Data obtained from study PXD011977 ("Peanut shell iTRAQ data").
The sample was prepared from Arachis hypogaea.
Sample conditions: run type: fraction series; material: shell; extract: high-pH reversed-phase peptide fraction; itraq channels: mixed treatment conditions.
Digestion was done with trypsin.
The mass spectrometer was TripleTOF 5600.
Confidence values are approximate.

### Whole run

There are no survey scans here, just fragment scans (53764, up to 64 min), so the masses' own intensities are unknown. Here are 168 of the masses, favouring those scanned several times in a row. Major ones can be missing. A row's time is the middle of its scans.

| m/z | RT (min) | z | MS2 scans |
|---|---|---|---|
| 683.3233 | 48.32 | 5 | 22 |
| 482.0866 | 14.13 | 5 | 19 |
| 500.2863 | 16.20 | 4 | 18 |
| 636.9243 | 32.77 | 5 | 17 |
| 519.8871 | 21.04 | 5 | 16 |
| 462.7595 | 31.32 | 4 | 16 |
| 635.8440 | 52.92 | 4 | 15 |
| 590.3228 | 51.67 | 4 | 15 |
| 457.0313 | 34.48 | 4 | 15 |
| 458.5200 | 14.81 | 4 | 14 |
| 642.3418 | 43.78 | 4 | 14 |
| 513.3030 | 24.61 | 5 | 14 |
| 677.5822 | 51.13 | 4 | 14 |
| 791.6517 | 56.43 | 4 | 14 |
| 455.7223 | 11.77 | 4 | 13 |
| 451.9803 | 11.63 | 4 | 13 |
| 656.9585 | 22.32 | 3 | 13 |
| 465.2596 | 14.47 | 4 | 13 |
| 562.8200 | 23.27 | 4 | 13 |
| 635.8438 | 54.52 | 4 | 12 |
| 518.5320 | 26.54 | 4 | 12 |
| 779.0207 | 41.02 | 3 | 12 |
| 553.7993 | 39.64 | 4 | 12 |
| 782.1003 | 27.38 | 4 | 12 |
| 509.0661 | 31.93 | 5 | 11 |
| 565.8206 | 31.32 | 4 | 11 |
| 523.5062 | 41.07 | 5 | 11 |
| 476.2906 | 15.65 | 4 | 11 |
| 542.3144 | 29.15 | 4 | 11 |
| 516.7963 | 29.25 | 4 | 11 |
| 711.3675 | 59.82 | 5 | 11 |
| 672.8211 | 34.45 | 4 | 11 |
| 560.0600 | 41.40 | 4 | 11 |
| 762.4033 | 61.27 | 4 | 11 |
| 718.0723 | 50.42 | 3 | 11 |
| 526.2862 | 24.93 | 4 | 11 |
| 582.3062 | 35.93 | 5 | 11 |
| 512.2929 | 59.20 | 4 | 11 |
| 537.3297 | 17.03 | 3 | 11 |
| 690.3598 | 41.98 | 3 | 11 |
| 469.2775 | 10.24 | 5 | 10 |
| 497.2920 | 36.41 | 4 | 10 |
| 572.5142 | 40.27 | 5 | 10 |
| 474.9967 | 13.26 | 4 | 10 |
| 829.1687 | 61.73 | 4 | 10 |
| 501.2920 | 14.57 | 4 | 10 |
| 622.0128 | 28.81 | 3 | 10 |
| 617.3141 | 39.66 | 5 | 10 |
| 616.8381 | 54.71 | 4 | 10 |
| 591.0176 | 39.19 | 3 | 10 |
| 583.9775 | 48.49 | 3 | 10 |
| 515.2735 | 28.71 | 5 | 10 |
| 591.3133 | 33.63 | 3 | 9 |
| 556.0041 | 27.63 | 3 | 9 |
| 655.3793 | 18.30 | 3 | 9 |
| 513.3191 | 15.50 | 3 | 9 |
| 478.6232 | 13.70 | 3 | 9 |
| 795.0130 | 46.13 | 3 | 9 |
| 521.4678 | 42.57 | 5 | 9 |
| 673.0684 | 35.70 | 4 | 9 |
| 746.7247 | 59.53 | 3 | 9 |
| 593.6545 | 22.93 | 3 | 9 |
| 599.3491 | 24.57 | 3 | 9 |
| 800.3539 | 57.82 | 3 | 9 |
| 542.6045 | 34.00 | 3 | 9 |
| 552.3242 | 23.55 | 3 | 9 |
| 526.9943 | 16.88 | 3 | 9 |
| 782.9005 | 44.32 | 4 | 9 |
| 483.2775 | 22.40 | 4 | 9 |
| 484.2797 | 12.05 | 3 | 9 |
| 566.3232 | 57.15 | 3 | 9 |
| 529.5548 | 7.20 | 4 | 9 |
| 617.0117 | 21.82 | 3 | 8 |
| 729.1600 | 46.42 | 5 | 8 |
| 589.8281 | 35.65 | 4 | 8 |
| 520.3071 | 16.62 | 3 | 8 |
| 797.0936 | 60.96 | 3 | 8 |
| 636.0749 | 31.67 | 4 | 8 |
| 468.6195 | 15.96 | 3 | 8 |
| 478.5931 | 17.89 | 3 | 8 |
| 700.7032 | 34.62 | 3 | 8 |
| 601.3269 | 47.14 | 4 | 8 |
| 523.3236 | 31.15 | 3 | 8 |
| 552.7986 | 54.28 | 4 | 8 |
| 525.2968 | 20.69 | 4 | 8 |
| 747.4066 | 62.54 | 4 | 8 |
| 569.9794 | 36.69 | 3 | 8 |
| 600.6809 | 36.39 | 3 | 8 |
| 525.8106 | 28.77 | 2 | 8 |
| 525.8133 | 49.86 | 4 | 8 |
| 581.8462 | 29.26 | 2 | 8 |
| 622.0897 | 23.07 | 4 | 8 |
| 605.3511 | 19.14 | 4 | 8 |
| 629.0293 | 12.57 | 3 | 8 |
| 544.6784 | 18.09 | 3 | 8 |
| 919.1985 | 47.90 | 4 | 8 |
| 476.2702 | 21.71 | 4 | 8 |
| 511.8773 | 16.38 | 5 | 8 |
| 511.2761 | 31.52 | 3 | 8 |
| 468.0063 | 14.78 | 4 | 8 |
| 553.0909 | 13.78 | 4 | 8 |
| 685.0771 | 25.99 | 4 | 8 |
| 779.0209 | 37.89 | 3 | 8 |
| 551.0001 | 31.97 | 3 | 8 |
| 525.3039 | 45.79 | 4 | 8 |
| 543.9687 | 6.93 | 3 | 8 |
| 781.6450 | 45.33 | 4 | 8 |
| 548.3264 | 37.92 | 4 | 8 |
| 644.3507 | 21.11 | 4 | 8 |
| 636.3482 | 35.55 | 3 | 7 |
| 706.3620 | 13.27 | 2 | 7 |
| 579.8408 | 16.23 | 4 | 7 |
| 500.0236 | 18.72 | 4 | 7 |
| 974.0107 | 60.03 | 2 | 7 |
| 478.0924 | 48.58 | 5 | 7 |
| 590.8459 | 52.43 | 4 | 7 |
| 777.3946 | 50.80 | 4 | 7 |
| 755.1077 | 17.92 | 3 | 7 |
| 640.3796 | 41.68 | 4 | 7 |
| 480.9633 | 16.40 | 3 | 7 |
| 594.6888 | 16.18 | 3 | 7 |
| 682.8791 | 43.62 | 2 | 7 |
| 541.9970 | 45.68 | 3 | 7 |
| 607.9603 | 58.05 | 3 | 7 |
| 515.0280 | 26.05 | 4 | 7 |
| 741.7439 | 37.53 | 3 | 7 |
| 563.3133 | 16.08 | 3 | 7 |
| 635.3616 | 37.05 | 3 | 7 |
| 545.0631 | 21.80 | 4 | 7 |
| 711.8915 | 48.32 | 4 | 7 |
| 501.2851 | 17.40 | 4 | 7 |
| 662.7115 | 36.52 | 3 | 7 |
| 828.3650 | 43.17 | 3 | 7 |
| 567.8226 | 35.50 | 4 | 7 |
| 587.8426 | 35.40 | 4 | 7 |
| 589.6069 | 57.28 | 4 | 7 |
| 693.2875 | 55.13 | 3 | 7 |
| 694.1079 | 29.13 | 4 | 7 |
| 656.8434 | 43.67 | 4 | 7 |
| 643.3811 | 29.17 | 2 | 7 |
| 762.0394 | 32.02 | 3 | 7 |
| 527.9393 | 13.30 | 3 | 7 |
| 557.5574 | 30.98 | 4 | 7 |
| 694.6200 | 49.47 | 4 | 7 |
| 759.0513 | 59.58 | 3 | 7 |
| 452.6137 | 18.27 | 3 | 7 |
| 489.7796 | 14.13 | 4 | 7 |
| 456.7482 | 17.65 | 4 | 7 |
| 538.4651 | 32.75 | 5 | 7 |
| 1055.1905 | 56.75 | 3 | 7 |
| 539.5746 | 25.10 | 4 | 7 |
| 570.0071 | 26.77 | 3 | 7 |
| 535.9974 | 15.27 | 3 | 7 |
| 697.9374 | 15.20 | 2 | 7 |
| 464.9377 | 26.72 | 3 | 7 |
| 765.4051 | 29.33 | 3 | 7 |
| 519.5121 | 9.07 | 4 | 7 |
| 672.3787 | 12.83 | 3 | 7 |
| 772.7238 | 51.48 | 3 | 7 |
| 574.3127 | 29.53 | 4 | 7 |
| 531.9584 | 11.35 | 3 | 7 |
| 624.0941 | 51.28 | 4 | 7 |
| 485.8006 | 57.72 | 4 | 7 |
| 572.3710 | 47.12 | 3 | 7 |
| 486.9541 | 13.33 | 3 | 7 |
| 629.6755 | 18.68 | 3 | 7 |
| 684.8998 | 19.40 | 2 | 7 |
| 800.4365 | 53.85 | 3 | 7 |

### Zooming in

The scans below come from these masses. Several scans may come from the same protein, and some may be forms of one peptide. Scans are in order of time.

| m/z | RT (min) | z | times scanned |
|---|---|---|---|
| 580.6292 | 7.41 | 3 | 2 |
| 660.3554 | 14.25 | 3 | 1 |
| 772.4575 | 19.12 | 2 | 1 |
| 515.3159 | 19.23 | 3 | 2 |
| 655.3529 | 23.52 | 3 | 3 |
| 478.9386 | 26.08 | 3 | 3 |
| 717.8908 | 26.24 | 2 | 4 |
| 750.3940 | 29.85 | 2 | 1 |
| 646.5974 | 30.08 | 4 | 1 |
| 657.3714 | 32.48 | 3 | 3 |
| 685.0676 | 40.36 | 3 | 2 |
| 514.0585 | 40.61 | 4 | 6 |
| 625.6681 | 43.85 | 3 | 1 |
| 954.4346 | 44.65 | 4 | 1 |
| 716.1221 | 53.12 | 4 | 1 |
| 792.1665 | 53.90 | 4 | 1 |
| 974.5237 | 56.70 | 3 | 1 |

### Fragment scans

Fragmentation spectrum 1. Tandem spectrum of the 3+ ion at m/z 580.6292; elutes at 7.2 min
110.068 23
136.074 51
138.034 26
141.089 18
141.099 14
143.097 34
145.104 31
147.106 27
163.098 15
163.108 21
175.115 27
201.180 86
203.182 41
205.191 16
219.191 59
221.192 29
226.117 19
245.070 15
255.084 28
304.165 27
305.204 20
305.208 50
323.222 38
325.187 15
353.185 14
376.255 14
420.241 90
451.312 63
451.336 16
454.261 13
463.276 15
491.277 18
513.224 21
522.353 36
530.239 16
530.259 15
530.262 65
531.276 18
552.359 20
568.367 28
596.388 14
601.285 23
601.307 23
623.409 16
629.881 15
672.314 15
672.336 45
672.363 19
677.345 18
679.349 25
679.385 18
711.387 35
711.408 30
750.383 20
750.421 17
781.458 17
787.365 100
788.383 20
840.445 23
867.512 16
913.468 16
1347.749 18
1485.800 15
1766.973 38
Assignment: K(+304.21)YDEIDAAPEER
Match probability: 95%
Other possibilities: none
Source protein: Elongation factor Tu (Ahy_B03g068713, A0A445AB33)
Peak labels: Imm-Y at 136.074 | y2 at 304.165 | y4 at 530.259 | y5 at 601.307 | y6 at 672.336 | b3 at 711.408 | y7 at 787.365 | b4 at 840.445

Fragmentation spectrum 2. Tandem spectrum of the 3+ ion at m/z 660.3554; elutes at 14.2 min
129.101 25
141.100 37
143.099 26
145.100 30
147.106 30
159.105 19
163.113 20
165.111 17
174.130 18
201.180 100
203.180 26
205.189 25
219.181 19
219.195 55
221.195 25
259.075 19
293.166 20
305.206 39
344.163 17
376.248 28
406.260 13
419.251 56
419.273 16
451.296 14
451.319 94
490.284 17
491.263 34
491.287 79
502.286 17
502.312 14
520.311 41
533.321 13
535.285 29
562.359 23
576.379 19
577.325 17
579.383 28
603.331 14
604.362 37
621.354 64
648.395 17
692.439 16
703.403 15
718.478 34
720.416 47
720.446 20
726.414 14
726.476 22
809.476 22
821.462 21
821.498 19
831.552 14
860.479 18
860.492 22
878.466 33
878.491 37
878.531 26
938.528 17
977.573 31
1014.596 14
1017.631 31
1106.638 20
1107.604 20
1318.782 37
Assignment: (+304.21)-NTTVTGVEM(+15.99)FQK(+304.21)
Match probability: 99%
Other possibilities: none
Source protein: Elongation factor Tu (Ahy_B03g068713, A0A445AB33)
Peak labels: b1 at 419.251 | y1 at 451.319 | b2-H2O at 502.286 | b2 at 520.311 | y2-NH3 at 562.359 | y2 at 579.383 | b3-H2O at 603.331 | b3 at 621.354 | b4-NH3 at 703.403 | b4 at 720.416 | b5 at 821.462 | b6-H2O at 860.479 | b6 at 878.491 | y5-CH4SO at 938.528 | b7 at 977.573

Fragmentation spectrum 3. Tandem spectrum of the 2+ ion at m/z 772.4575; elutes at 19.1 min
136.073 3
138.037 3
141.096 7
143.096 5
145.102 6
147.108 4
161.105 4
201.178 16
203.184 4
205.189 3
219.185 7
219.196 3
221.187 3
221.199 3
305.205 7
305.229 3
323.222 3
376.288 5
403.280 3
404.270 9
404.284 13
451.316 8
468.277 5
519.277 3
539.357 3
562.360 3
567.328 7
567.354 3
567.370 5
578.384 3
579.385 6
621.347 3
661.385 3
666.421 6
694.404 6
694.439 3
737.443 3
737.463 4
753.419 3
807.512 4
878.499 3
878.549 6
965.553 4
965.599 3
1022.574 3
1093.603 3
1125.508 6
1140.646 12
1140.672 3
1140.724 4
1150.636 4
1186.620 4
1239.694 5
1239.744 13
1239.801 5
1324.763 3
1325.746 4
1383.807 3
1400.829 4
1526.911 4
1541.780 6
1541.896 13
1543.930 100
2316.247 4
Assignment: (+304.21)-VYVAIDQK(+304.21)
Match probability: 99%
Other possibilities: none
Source protein: Eukaryotic translation initiation factor 3 subunit G (Ahy_A02g006011, A0A445E903)
Peak labels: Imm-Y at 136.073 | a1 at 376.288 | b1 at 404.284 | y1 at 451.316 | a2 at 539.357 | y2-NH3 at 562.360 | b2 at 567.354 | y2 at 579.385 | b3 at 666.421 | y3 at 694.404 | b4 at 737.443 | b6 at 965.553 | b7 at 1093.603 | y7 at 1140.646 | p at 1543.930

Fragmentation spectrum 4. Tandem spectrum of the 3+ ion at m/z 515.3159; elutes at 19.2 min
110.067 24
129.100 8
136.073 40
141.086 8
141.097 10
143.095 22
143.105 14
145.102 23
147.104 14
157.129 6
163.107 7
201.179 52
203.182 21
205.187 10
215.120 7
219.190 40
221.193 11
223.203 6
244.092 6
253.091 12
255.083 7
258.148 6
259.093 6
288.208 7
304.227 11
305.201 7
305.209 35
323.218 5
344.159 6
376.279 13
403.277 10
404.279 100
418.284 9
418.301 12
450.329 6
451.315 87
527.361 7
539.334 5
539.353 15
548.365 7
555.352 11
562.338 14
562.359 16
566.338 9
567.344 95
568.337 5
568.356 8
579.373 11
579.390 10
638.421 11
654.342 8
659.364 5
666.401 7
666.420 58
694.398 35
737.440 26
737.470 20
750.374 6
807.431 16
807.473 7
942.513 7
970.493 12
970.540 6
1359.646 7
Same neutral mass as scan 3, in a different charge state and at about the same time. Recurring here: scan 3's b1, b2, b3, b4, y1, y2 and y3.
Assignment: (+304.21)-VYVAIDQK(+304.21)
Match probability: 99%
Other possibilities: none
Source protein: Eukaryotic translation initiation factor 3 subunit G (Ahy_A02g006011, A0A445E903)
Peak labels: Imm-Y at 136.073 | internal-DQ at 244.092 | tag ion at 305.209 | a1 at 376.279 | b1 at 404.279 | y1 at 451.315 | a2 at 539.353 | y2-NH3 at 562.359 | b2 at 567.344 | y2 at 579.373 | a3 at 638.421 | b3 at 666.420 | y3 at 694.398 | b4 at 737.440 | y4 at 807.473

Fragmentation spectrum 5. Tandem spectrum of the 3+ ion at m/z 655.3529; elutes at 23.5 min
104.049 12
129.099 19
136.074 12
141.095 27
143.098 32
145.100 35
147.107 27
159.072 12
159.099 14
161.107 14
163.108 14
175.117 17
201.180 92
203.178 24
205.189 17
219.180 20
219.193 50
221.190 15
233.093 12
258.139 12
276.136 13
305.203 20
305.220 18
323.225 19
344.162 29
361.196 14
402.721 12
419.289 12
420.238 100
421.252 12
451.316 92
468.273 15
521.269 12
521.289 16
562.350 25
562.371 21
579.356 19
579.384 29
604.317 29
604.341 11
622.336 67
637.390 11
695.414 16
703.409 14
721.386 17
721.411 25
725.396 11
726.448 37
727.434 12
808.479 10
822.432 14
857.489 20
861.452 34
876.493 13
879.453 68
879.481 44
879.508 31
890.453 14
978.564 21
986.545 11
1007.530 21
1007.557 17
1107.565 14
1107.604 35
Assignment: (+304.21)-N(+0.98)TTVTGVEMFQK(+304.21)
Match probability: 99%
Other possibilities: none
Source protein: Elongation factor Tu (Ahy_B03g068713, A0A445AB33)
Peak labels: b1 at 420.238 | y1 at 451.316 | b2 at 521.289 | y2-NH3 at 562.350 | y2 at 579.384 | b3-H2O at 604.317 | b3 at 622.336 | b4 at 721.411 | y3 at 726.448 | y4 at 857.489 | b6-H2O at 861.452 | b6 at 879.481 | y5 at 986.545 | b8 at 1107.565

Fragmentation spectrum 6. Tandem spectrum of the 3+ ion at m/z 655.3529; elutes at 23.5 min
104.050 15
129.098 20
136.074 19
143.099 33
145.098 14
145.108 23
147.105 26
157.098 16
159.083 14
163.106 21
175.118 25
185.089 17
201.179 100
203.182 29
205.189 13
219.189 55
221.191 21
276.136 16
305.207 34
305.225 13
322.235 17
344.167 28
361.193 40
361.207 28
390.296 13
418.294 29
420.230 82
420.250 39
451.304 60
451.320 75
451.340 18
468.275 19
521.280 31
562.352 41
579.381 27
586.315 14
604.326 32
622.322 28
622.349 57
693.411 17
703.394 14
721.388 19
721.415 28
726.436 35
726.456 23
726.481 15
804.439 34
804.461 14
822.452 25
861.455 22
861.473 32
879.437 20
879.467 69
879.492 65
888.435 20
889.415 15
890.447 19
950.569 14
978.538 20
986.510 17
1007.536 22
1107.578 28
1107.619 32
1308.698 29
Same precursor as scan 5 and at about the same time. Shared peaks include scan 5's b2, b4, b6, b8, y1, y2 and y3.
Assignment: (+304.21)-N(+0.98)TTVTGVEMFQK(+304.21)
Match probability: 99%
Other possibilities: none
Source protein: Elongation factor Tu (Ahy_B03g068713, A0A445AB33)
Peak labels: Imm-M at 104.050 | y1 at 451.320 | b2 at 521.280 | y2-NH3 at 562.352 | y2 at 579.381 | b3-H2O at 604.326 | y8^2+ at 622.349 | a4 at 693.411 | b4-H2O at 703.394 | b4 at 721.415 | y3 at 726.436 | b5-H2O at 804.439 | b5 at 822.452 | b6-H2O at 861.455 | b6 at 879.467 | b7 at 978.538 | y5 at 986.510 | b8 at 1107.578

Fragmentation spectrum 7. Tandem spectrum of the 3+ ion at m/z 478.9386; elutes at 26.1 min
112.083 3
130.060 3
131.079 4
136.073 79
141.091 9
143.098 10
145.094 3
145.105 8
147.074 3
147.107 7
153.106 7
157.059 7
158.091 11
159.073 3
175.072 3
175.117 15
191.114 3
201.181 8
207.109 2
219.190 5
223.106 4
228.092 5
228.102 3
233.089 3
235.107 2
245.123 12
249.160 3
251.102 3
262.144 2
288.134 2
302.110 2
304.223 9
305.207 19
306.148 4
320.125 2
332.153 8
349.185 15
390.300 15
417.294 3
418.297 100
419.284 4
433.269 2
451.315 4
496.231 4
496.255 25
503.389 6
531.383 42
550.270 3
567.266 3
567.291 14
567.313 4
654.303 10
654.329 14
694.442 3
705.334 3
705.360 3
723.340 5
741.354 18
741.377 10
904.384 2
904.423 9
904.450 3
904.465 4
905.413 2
Assignment: (+304.21)-LIYSSAFSSR
Match probability: 99%
Other possibilities: none
Source protein: Plastid lipid-associated protein/fibrillin conserved domain-containing protein (Ahy_B10g101469, A0A444WZL4)
Peak labels: Imm-Y at 136.073 | y1-NH3 at 158.091 | internal-SS at 175.072 | y1 at 175.117 | internal-FS at 235.107 | y2-NH3 at 245.123 | internal-YS at 251.102 | internal-SAF-H2O at 288.134 | internal-SAF at 306.148 | y3-NH3 at 332.153 | y3 at 349.185 | a1 at 390.300 | b1 at 418.297 | y4 at 496.255 | a2 at 503.389 | b2 at 531.383 | y5-NH3 at 550.270 | y5 at 567.291 | y6 at 654.329 | b3 at 694.442 | y7-H2O at 723.340 | y7 at 741.354 | y8 at 904.423

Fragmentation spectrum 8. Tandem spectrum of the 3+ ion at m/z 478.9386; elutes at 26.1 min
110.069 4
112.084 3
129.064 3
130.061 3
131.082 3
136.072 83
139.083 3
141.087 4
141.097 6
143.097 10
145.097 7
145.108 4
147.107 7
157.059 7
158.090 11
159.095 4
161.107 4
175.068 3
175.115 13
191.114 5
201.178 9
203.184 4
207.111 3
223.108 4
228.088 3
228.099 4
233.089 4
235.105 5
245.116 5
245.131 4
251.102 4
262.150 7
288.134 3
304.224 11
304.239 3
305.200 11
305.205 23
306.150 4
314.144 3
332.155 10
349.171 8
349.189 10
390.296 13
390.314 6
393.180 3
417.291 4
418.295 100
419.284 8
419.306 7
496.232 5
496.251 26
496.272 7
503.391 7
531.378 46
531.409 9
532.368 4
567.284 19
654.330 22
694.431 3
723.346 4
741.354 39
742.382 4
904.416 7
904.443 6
The same precursor as scan 7 and at about the same time. The peaks in common include that scan's b3, y1, y3, y4, y5, y6, y7 and y8.
Assignment: (+304.21)-LIYSSAFSSR
Match probability: 99%
Other possibilities: none
Source protein: Plastid lipid-associated protein/fibrillin conserved domain-containing protein (Ahy_B10g101469, A0A444WZL4)
Peak labels: y1-NH3 at 158.090 | y1 at 175.115 | internal-FS-CO at 207.111 | internal-YS-CO at 223.108 | internal-YS-H2O at 233.089 | internal-FS at 235.105 | internal-YS at 251.102 | y2 at 262.150 | y3-NH3 at 332.155 | y3 at 349.189 | a1 at 390.296 | b1 at 418.295 | y4 at 496.251 | a2 at 503.391 | b2 at 531.378 | y5 at 567.284 | y6 at 654.330 | b3 at 694.431 | y7-H2O at 723.346 | y7 at 741.354 | y8 at 904.416

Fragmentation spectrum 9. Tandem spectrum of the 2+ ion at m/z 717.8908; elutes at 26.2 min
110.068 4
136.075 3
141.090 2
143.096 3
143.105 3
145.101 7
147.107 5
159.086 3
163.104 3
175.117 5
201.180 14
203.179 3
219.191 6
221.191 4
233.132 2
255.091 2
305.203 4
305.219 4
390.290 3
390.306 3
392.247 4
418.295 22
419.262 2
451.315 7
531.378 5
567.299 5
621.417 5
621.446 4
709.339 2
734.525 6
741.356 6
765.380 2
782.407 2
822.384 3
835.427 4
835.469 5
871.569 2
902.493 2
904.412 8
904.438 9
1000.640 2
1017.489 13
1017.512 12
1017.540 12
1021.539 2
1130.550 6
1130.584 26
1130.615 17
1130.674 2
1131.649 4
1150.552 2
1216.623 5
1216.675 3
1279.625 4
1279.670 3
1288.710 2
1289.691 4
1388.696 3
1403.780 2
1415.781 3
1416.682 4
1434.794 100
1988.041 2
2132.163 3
Same neutral mass as scan 7, in a different charge state and at about the same time. Shared peaks include that scan's b1, b2, y1, y5, y7 and y8.
Assignment: (+304.21)-LIYSSAFSSR
Match probability: 99%
Other possibilities: none
Source protein: Plastid lipid-associated protein/fibrillin conserved domain-containing protein (Ahy_B10g101469, A0A444WZL4)
Peak labels: Imm-Y at 136.075 | y1 at 175.117 | a1 at 390.306 | b1 at 418.295 | b2 at 531.378 | y5 at 567.299 | y7 at 741.356 | y8 at 904.412 | y9 at 1017.489

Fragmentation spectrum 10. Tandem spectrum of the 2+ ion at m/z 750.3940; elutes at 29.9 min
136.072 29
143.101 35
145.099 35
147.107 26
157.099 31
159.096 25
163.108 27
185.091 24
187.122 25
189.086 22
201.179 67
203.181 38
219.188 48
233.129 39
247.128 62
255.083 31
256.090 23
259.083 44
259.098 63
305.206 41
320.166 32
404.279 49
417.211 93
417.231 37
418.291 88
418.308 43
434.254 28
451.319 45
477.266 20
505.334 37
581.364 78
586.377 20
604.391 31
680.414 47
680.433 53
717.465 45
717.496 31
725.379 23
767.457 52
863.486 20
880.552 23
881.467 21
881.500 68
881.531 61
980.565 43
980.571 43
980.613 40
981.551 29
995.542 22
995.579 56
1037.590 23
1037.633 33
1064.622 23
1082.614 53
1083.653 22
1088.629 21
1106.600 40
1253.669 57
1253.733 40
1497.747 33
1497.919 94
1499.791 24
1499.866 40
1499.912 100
Assignment: (+304.21)-IYVSNVGSELD
Match probability: 99%
Other possibilities: none
Source protein: RRM domain-containing protein (Ahy_B06g083775, A0A444YQM0)
Peak labels: y2 at 247.128 | b1 at 418.291 | b2 at 581.364 | b3 at 680.433 | b4 at 767.457 | b5-H2O at 863.486 | b5 at 881.500 | b6 at 980.571 | b7 at 1037.590 | b8-H2O at 1106.600 | b9 at 1253.669 | p at 1499.791

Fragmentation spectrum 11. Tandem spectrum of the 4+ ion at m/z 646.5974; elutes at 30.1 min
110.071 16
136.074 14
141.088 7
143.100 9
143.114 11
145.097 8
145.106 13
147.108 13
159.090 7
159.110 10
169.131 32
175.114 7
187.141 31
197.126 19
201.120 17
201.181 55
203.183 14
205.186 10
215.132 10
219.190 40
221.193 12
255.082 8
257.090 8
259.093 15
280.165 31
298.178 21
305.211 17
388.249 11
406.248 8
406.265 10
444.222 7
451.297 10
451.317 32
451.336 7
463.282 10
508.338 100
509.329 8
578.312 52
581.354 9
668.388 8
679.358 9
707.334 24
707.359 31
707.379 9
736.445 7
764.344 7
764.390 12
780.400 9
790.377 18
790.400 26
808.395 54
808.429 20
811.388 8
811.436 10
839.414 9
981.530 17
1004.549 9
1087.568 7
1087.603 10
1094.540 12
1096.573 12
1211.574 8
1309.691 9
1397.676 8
Assignment: (+304.21)-SALAGYNTSILTYGQSGSGK(+304.21)
Match probability: 90%
Other possibilities: none
Source protein: Kinesin motor domain-containing protein (Ahy_B01g052190, A0A445ANS7)
Peak labels: Imm-Y at 136.074 | tag ion at 305.211 | y1 at 451.317 | b2 at 463.282 | y2 at 508.338 | b7 at 981.530 | y8 at 1087.568 | y19^2+ at 1096.573

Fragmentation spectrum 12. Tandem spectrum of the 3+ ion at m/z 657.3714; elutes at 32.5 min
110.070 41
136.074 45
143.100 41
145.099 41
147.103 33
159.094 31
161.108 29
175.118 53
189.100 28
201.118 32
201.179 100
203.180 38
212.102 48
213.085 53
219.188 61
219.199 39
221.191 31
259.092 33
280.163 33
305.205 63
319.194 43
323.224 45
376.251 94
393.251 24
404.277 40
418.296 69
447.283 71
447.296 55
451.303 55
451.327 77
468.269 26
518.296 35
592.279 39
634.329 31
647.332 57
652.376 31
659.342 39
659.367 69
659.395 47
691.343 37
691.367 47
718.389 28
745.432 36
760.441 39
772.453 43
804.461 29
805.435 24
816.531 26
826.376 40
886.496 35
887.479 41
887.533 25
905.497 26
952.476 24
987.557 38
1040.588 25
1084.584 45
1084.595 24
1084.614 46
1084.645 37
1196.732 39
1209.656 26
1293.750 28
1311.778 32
Assignment: (+304.21)-AAPDINPNLIEITER
Match probability: 99%
Other possibilities: none
Source protein: U4/U6 small nuclear ribonucleoprotein (DS421_19g669200, A0A6B9VDW3)
Peak labels: y1 at 175.118 | b1 at 376.251 | b2 at 447.283 | y4 at 518.296 | y5 at 647.332 | b4 at 659.367 | b5 at 772.453 | b6 at 886.496 | y8 at 987.557 | y9 at 1084.595

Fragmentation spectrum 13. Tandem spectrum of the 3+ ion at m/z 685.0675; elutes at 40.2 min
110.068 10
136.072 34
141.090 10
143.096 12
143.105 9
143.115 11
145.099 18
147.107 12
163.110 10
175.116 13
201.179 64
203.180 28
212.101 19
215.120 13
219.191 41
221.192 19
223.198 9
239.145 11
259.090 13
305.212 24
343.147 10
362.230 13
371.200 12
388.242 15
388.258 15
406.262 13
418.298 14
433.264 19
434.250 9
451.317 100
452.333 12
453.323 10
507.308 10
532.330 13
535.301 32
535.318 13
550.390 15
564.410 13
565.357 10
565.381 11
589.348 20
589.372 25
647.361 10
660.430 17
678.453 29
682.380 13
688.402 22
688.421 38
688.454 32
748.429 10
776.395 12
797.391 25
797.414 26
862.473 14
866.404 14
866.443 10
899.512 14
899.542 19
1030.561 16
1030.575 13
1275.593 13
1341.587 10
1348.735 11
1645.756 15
Assignment: (+304.21)-QVGVPNMVVFLNK(+304.21)
Match probability: 99%
Other possibilities: none
Source protein: Elongation factor Tu (Ahy_B03g068713, A0A445AB33)
Peak labels: tag ion at 305.212 | b1 at 433.264 | y1 at 451.317 | b2 at 532.330 | y2 at 565.357 | b3 at 589.372 | y3-H2O at 660.430 | y3 at 678.453 | b4 at 688.421 | b6 at 899.512 | b7 at 1030.561 | y9-NH3 at 1348.735

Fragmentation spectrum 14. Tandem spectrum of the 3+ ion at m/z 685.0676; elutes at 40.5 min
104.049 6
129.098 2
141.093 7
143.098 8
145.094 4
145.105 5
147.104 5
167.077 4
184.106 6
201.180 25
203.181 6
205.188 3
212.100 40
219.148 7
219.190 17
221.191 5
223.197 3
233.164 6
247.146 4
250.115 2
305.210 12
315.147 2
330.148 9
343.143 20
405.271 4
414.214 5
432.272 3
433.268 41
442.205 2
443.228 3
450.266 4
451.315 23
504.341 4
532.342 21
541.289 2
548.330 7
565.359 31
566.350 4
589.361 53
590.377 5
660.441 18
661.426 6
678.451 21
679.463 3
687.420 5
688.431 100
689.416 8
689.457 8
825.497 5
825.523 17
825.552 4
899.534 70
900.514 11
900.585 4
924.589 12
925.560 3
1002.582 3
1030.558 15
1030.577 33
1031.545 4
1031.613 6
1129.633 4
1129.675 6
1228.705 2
The same precursor as scan 13 and at about the same time. The peaks in common include that scan's b1, b2, b3, b4, b7, y1, y2 and y3.
Assignment: (+304.21)-QVGVPNMVVFLNK(+304.21)
Match probability: 99%
Other possibilities: none
Source protein: Elongation factor Tu (Ahy_B03g068713, A0A445AB33)
Peak labels: internal-VF-CO at 219.148 | internal-VF at 247.146 | internal-PNM at 343.143 | a1 at 405.271 | b1 at 433.268 | y1 at 451.315 | a2 at 504.341 | b2 at 532.342 | y2-NH3 at 548.330 | y2 at 565.359 | b3 at 589.361 | y3-NH3 at 661.426 | y3 at 678.451 | b4 at 688.431 | y4 at 825.523 | b6 at 899.534 | y5 at 924.589 | b7 at 1030.558 | b8 at 1129.633 | b9 at 1228.705

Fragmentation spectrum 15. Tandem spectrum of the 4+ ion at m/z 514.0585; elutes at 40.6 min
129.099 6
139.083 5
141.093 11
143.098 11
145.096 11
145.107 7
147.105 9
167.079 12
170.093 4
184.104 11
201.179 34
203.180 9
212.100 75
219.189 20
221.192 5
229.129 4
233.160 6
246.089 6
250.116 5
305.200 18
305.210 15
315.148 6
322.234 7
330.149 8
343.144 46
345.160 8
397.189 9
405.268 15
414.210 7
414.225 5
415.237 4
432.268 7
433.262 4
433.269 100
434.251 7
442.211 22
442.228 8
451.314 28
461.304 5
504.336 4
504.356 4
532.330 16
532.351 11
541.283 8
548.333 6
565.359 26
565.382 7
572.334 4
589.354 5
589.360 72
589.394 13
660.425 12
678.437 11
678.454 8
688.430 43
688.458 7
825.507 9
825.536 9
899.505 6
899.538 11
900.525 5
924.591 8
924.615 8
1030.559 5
Same neutral mass as scan 14, at another charge and at about the same time. Shared peaks include that scan's b4, b6, b7, y1, y2, y3, y4 and y5.
Assignment: (+304.21)-QVGVPNMVVFLNK(+304.21)
Match probability: 99%
Other possibilities: none
Source protein: Elongation factor Tu (Ahy_B03g068713, A0A445AB33)
Peak labels: tag ion at 305.210 | internal-PNM at 343.144 | internal-NMV at 345.160 | a1 at 405.268 | b1 at 433.269 | internal-VPNM at 442.211 | y1 at 451.314 | a2 at 504.336 | b2 at 532.330 | y2-NH3 at 548.333 | y2 at 565.359 | b3-NH3 at 572.334 | b3 at 589.360 | y3 at 678.437 | b4 at 688.430 | y4 at 825.507 | b6 at 899.538 | y5 at 924.591 | b7 at 1030.559

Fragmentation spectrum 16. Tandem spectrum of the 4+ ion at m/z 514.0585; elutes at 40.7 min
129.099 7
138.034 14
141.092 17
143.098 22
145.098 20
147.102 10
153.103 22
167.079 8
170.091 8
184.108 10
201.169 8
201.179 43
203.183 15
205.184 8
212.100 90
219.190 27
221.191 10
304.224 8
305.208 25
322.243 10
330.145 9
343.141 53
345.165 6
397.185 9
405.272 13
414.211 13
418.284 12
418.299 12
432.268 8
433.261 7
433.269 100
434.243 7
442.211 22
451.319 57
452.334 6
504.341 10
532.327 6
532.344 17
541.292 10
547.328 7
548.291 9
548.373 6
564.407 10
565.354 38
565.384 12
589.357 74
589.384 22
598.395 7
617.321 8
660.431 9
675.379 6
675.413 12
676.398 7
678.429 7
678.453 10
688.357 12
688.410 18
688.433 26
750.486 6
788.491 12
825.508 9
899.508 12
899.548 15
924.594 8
Same precursor as scan 15 and at about the same time. The peaks in common include scan 15's b1, b3, b4, y1, y2, y3, y4 and y5.
Assignment: (+304.21)-QVGVPNMVVFLNK(+304.21)
Match probability: 99%
Other possibilities: none
Source protein: Elongation factor Tu (Ahy_B03g068713, A0A445AB33)
Peak labels: internal-PNM at 343.141 | a1 at 405.272 | b1 at 433.269 | internal-VPNM at 442.211 | y1 at 451.319 | a2 at 504.341 | b2 at 532.344 | y2 at 565.354 | b3 at 589.357 | y3-H2O at 660.431 | y3 at 678.453 | b4 at 688.433 | y4 at 825.508 | b6 at 899.508 | y5 at 924.594

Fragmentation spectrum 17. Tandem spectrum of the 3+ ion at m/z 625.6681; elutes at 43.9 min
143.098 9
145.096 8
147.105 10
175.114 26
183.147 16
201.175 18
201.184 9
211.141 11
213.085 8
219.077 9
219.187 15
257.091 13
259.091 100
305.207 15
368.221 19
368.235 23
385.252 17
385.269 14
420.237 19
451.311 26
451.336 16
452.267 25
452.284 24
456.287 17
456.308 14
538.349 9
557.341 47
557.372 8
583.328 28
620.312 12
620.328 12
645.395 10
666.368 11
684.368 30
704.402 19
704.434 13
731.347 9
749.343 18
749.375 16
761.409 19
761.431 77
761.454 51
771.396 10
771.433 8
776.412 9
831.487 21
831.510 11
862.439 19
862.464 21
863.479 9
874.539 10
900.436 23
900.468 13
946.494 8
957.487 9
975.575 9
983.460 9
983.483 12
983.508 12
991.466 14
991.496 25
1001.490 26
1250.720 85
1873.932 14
Assignment: (+304.21)-FMTSETLGFTAPLR
Match probability: 99%
Other possibilities: none
Source protein: argininosuccinate lyase (Ahy_A08g038550, A0A445BTQ3)
Peak labels: y3-NH3 at 368.235 | y3 at 385.252 | b1 at 452.284 | y4 at 456.287 | y5 at 557.341 | b2 at 583.328 | b3-H2O at 666.368 | b3 at 684.368 | y6 at 704.402 | y7 at 761.431 | b4 at 771.396 | b5 at 900.436 | y9 at 975.575 | b6-H2O at 983.483 | b6 at 1001.490

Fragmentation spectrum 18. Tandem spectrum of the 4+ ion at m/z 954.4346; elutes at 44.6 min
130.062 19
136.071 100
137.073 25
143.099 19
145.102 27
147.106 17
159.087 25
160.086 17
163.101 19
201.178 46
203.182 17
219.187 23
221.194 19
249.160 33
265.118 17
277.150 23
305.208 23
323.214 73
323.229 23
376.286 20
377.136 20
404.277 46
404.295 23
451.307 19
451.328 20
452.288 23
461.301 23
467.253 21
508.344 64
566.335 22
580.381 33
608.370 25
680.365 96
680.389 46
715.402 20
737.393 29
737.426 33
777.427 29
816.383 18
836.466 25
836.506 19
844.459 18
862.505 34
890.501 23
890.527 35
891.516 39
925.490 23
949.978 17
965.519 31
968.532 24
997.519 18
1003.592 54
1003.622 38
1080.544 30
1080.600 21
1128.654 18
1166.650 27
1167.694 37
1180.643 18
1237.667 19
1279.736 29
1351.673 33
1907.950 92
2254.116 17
Assignment: no reliable match

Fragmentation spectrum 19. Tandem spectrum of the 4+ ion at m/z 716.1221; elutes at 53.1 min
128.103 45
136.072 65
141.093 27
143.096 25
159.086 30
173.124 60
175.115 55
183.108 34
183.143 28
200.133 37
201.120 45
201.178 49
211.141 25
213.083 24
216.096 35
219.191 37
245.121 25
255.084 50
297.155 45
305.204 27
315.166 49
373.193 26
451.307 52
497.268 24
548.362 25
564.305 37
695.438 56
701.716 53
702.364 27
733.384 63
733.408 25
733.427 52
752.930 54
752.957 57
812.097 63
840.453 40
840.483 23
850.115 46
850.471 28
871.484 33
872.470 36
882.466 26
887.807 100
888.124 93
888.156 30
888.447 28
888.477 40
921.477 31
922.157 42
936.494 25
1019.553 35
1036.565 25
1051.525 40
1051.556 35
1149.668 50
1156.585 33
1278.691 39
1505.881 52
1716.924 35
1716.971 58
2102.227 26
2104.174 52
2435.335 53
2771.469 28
Assignment: VTNLSEDTREPDLLELFRPFGAVSR
Match probability: 90%
Other possibilities: none
Source protein: Eukaryotic translation initiation factor 3 subunit G (Ahy_A02g006011, A0A445E903)
Peak labels: b2 at 201.120 | y2-NH3 at 245.121 | b3-H2O at 297.155 | b3 at 315.166 | b5-H2O at 497.268 | y18^3+ at 701.716 | y7 at 733.408 | y13^2+ at 752.930 | y21^3+ at 812.097 | y15-NH3^2+ at 850.471 | y8-H2O at 871.484 | y8-NH3 at 872.470 | y23^3+ at 887.807 | y24^3+ at 921.477 | y9-NH3 at 1019.553 | y9 at 1036.565 | y10 at 1149.668 | y11 at 1278.691 | y15 at 1716.924

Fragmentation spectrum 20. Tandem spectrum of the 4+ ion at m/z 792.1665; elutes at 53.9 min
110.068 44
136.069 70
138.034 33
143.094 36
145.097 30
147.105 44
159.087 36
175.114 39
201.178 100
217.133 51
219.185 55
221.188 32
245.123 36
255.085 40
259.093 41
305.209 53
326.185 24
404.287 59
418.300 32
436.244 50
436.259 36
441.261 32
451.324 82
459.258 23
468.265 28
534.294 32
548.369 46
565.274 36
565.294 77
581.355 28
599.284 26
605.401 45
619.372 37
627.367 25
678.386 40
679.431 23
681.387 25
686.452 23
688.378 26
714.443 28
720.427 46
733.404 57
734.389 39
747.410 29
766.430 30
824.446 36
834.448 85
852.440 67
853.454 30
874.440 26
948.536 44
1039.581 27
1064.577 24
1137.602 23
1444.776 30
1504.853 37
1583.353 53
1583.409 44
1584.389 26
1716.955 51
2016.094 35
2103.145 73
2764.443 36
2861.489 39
Assignment: (+304.21)-VTNLSEDTREPDLLELFRPFGAVSR
Match probability: 90%
Other possibilities: none
Source protein: Eukaryotic translation initiation factor 3 subunit G (Ahy_A02g006011, A0A445E903)
Peak labels: y2-NH3 at 245.123 | b1 at 404.287 | b3 at 619.372 | b4-H2O at 714.443 | y7 at 733.404 | b6 at 948.536 | p^2+ at 1583.353 | y15 at 1716.955 | y18 at 2103.145

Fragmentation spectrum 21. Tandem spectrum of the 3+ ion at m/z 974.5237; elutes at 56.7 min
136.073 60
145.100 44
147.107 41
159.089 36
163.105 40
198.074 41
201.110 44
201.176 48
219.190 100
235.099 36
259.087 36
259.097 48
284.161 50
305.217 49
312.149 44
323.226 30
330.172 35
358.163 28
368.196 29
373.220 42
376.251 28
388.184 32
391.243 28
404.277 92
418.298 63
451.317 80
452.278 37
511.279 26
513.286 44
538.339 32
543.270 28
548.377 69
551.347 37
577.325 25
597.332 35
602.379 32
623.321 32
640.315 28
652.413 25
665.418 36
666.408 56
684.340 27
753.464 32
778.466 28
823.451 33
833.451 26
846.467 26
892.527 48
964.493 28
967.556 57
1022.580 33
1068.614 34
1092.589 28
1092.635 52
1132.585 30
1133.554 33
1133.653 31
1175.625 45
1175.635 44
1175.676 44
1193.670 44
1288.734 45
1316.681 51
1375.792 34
Assignment: (+304.21)-VFNINEATLSLALYTDVTNSK(+304.21)
Match probability: 90%
Other possibilities: none
Source protein: EKC/KEOPS complex subunit TPRKB (Ahy_B08g092490, A0A444Y423)
Peak labels: Imm-Y at 136.073 | b1 at 404.277 | y1 at 451.317 | b2 at 551.347 | b4 at 778.466 | b5 at 892.527 | b7 at 1092.589 | b8-H2O at 1175.635 | b8 at 1193.670 | b9-H2O at 1288.734

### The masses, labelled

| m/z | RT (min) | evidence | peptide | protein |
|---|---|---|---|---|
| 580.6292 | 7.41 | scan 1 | K(+304.21)YDEIDAAPEER | Elongation factor Tu (A0A445AB33) |
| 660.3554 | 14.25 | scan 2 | (+304.21)-NTTVTGVEM(+15.99)FQK(+304.21) | Elongation factor Tu (A0A445AB33) |
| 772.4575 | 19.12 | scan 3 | (+304.21)-VYVAIDQK(+304.21) | Eukaryotic translation initiation factor 3 subunit G (A0A445E903) |
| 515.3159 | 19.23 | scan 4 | (+304.21)-VYVAIDQK(+304.21) | Eukaryotic translation initiation factor 3 subunit G (A0A445E903) |
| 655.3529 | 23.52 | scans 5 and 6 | (+304.21)-N(+0.98)TTVTGVEMFQK(+304.21) | Elongation factor Tu (A0A445AB33) |
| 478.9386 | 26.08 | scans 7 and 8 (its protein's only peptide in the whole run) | (+304.21)-LIYSSAFSSR | Plastid lipid-associated protein/fibrillin conserved domain-containing protein (A0A444WZL4) (rests on one peptide) |
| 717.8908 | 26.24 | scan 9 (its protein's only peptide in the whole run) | (+304.21)-LIYSSAFSSR | Plastid lipid-associated protein/fibrillin conserved domain-containing protein (A0A444WZL4) (rests on one peptide) |
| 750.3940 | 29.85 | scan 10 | (+304.21)-IYVSNVGSELD | RRM domain-containing protein (A0A444YQM0) |
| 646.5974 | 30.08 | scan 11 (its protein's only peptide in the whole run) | (+304.21)-SALAGYNTSILTYGQSGSGK(+304.21) | Kinesin motor domain-containing protein (A0A445ANS7) (rests on one peptide) |
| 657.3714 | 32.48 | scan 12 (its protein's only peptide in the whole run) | (+304.21)-AAPDINPNLIEITER | U4/U6 small nuclear ribonucleoprotein (A0A6B9VDW3) (rests on one peptide) |
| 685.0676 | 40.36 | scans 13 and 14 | (+304.21)-QVGVPNMVVFLNK(+304.21) | Elongation factor Tu (A0A445AB33) |
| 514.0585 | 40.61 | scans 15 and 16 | (+304.21)-QVGVPNMVVFLNK(+304.21) | Elongation factor Tu (A0A445AB33) |
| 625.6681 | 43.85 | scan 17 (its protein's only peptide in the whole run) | (+304.21)-FMTSETLGFTAPLR | argininosuccinate lyase (A0A445BTQ3) (rests on one peptide) |
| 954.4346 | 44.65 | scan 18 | unknown | - |
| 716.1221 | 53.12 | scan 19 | VTNLSEDTREPDLLELFRPFGAVSR | Eukaryotic translation initiation factor 3 subunit G (A0A445E903) |
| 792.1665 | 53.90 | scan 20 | (+304.21)-VTNLSEDTREPDLLELFRPFGAVSR | Eukaryotic translation initiation factor 3 subunit G (A0A445E903) |
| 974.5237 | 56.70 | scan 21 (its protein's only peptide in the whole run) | (+304.21)-VFNINEATLSLALYTDVTNSK(+304.21) | EKC/KEOPS complex subunit TPRKB (A0A444Y423) (rests on one peptide) |

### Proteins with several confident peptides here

- Scans 1, 2, 5, 6, 13, 14, 15 and 16: 3 peptides of Elongation factor Tu (Ahy_B03g068713, A0A445AB33). These scans cover residues 126-137, 205-217 and 343-354 of its 489 residues.
- Scans 3, 4, 19 and 20: 2 peptides of Eukaryotic translation initiation factor 3 subunit G (Ahy_A02g006011, A0A445E903). These scans cover residues 207-239 of its 284 residues.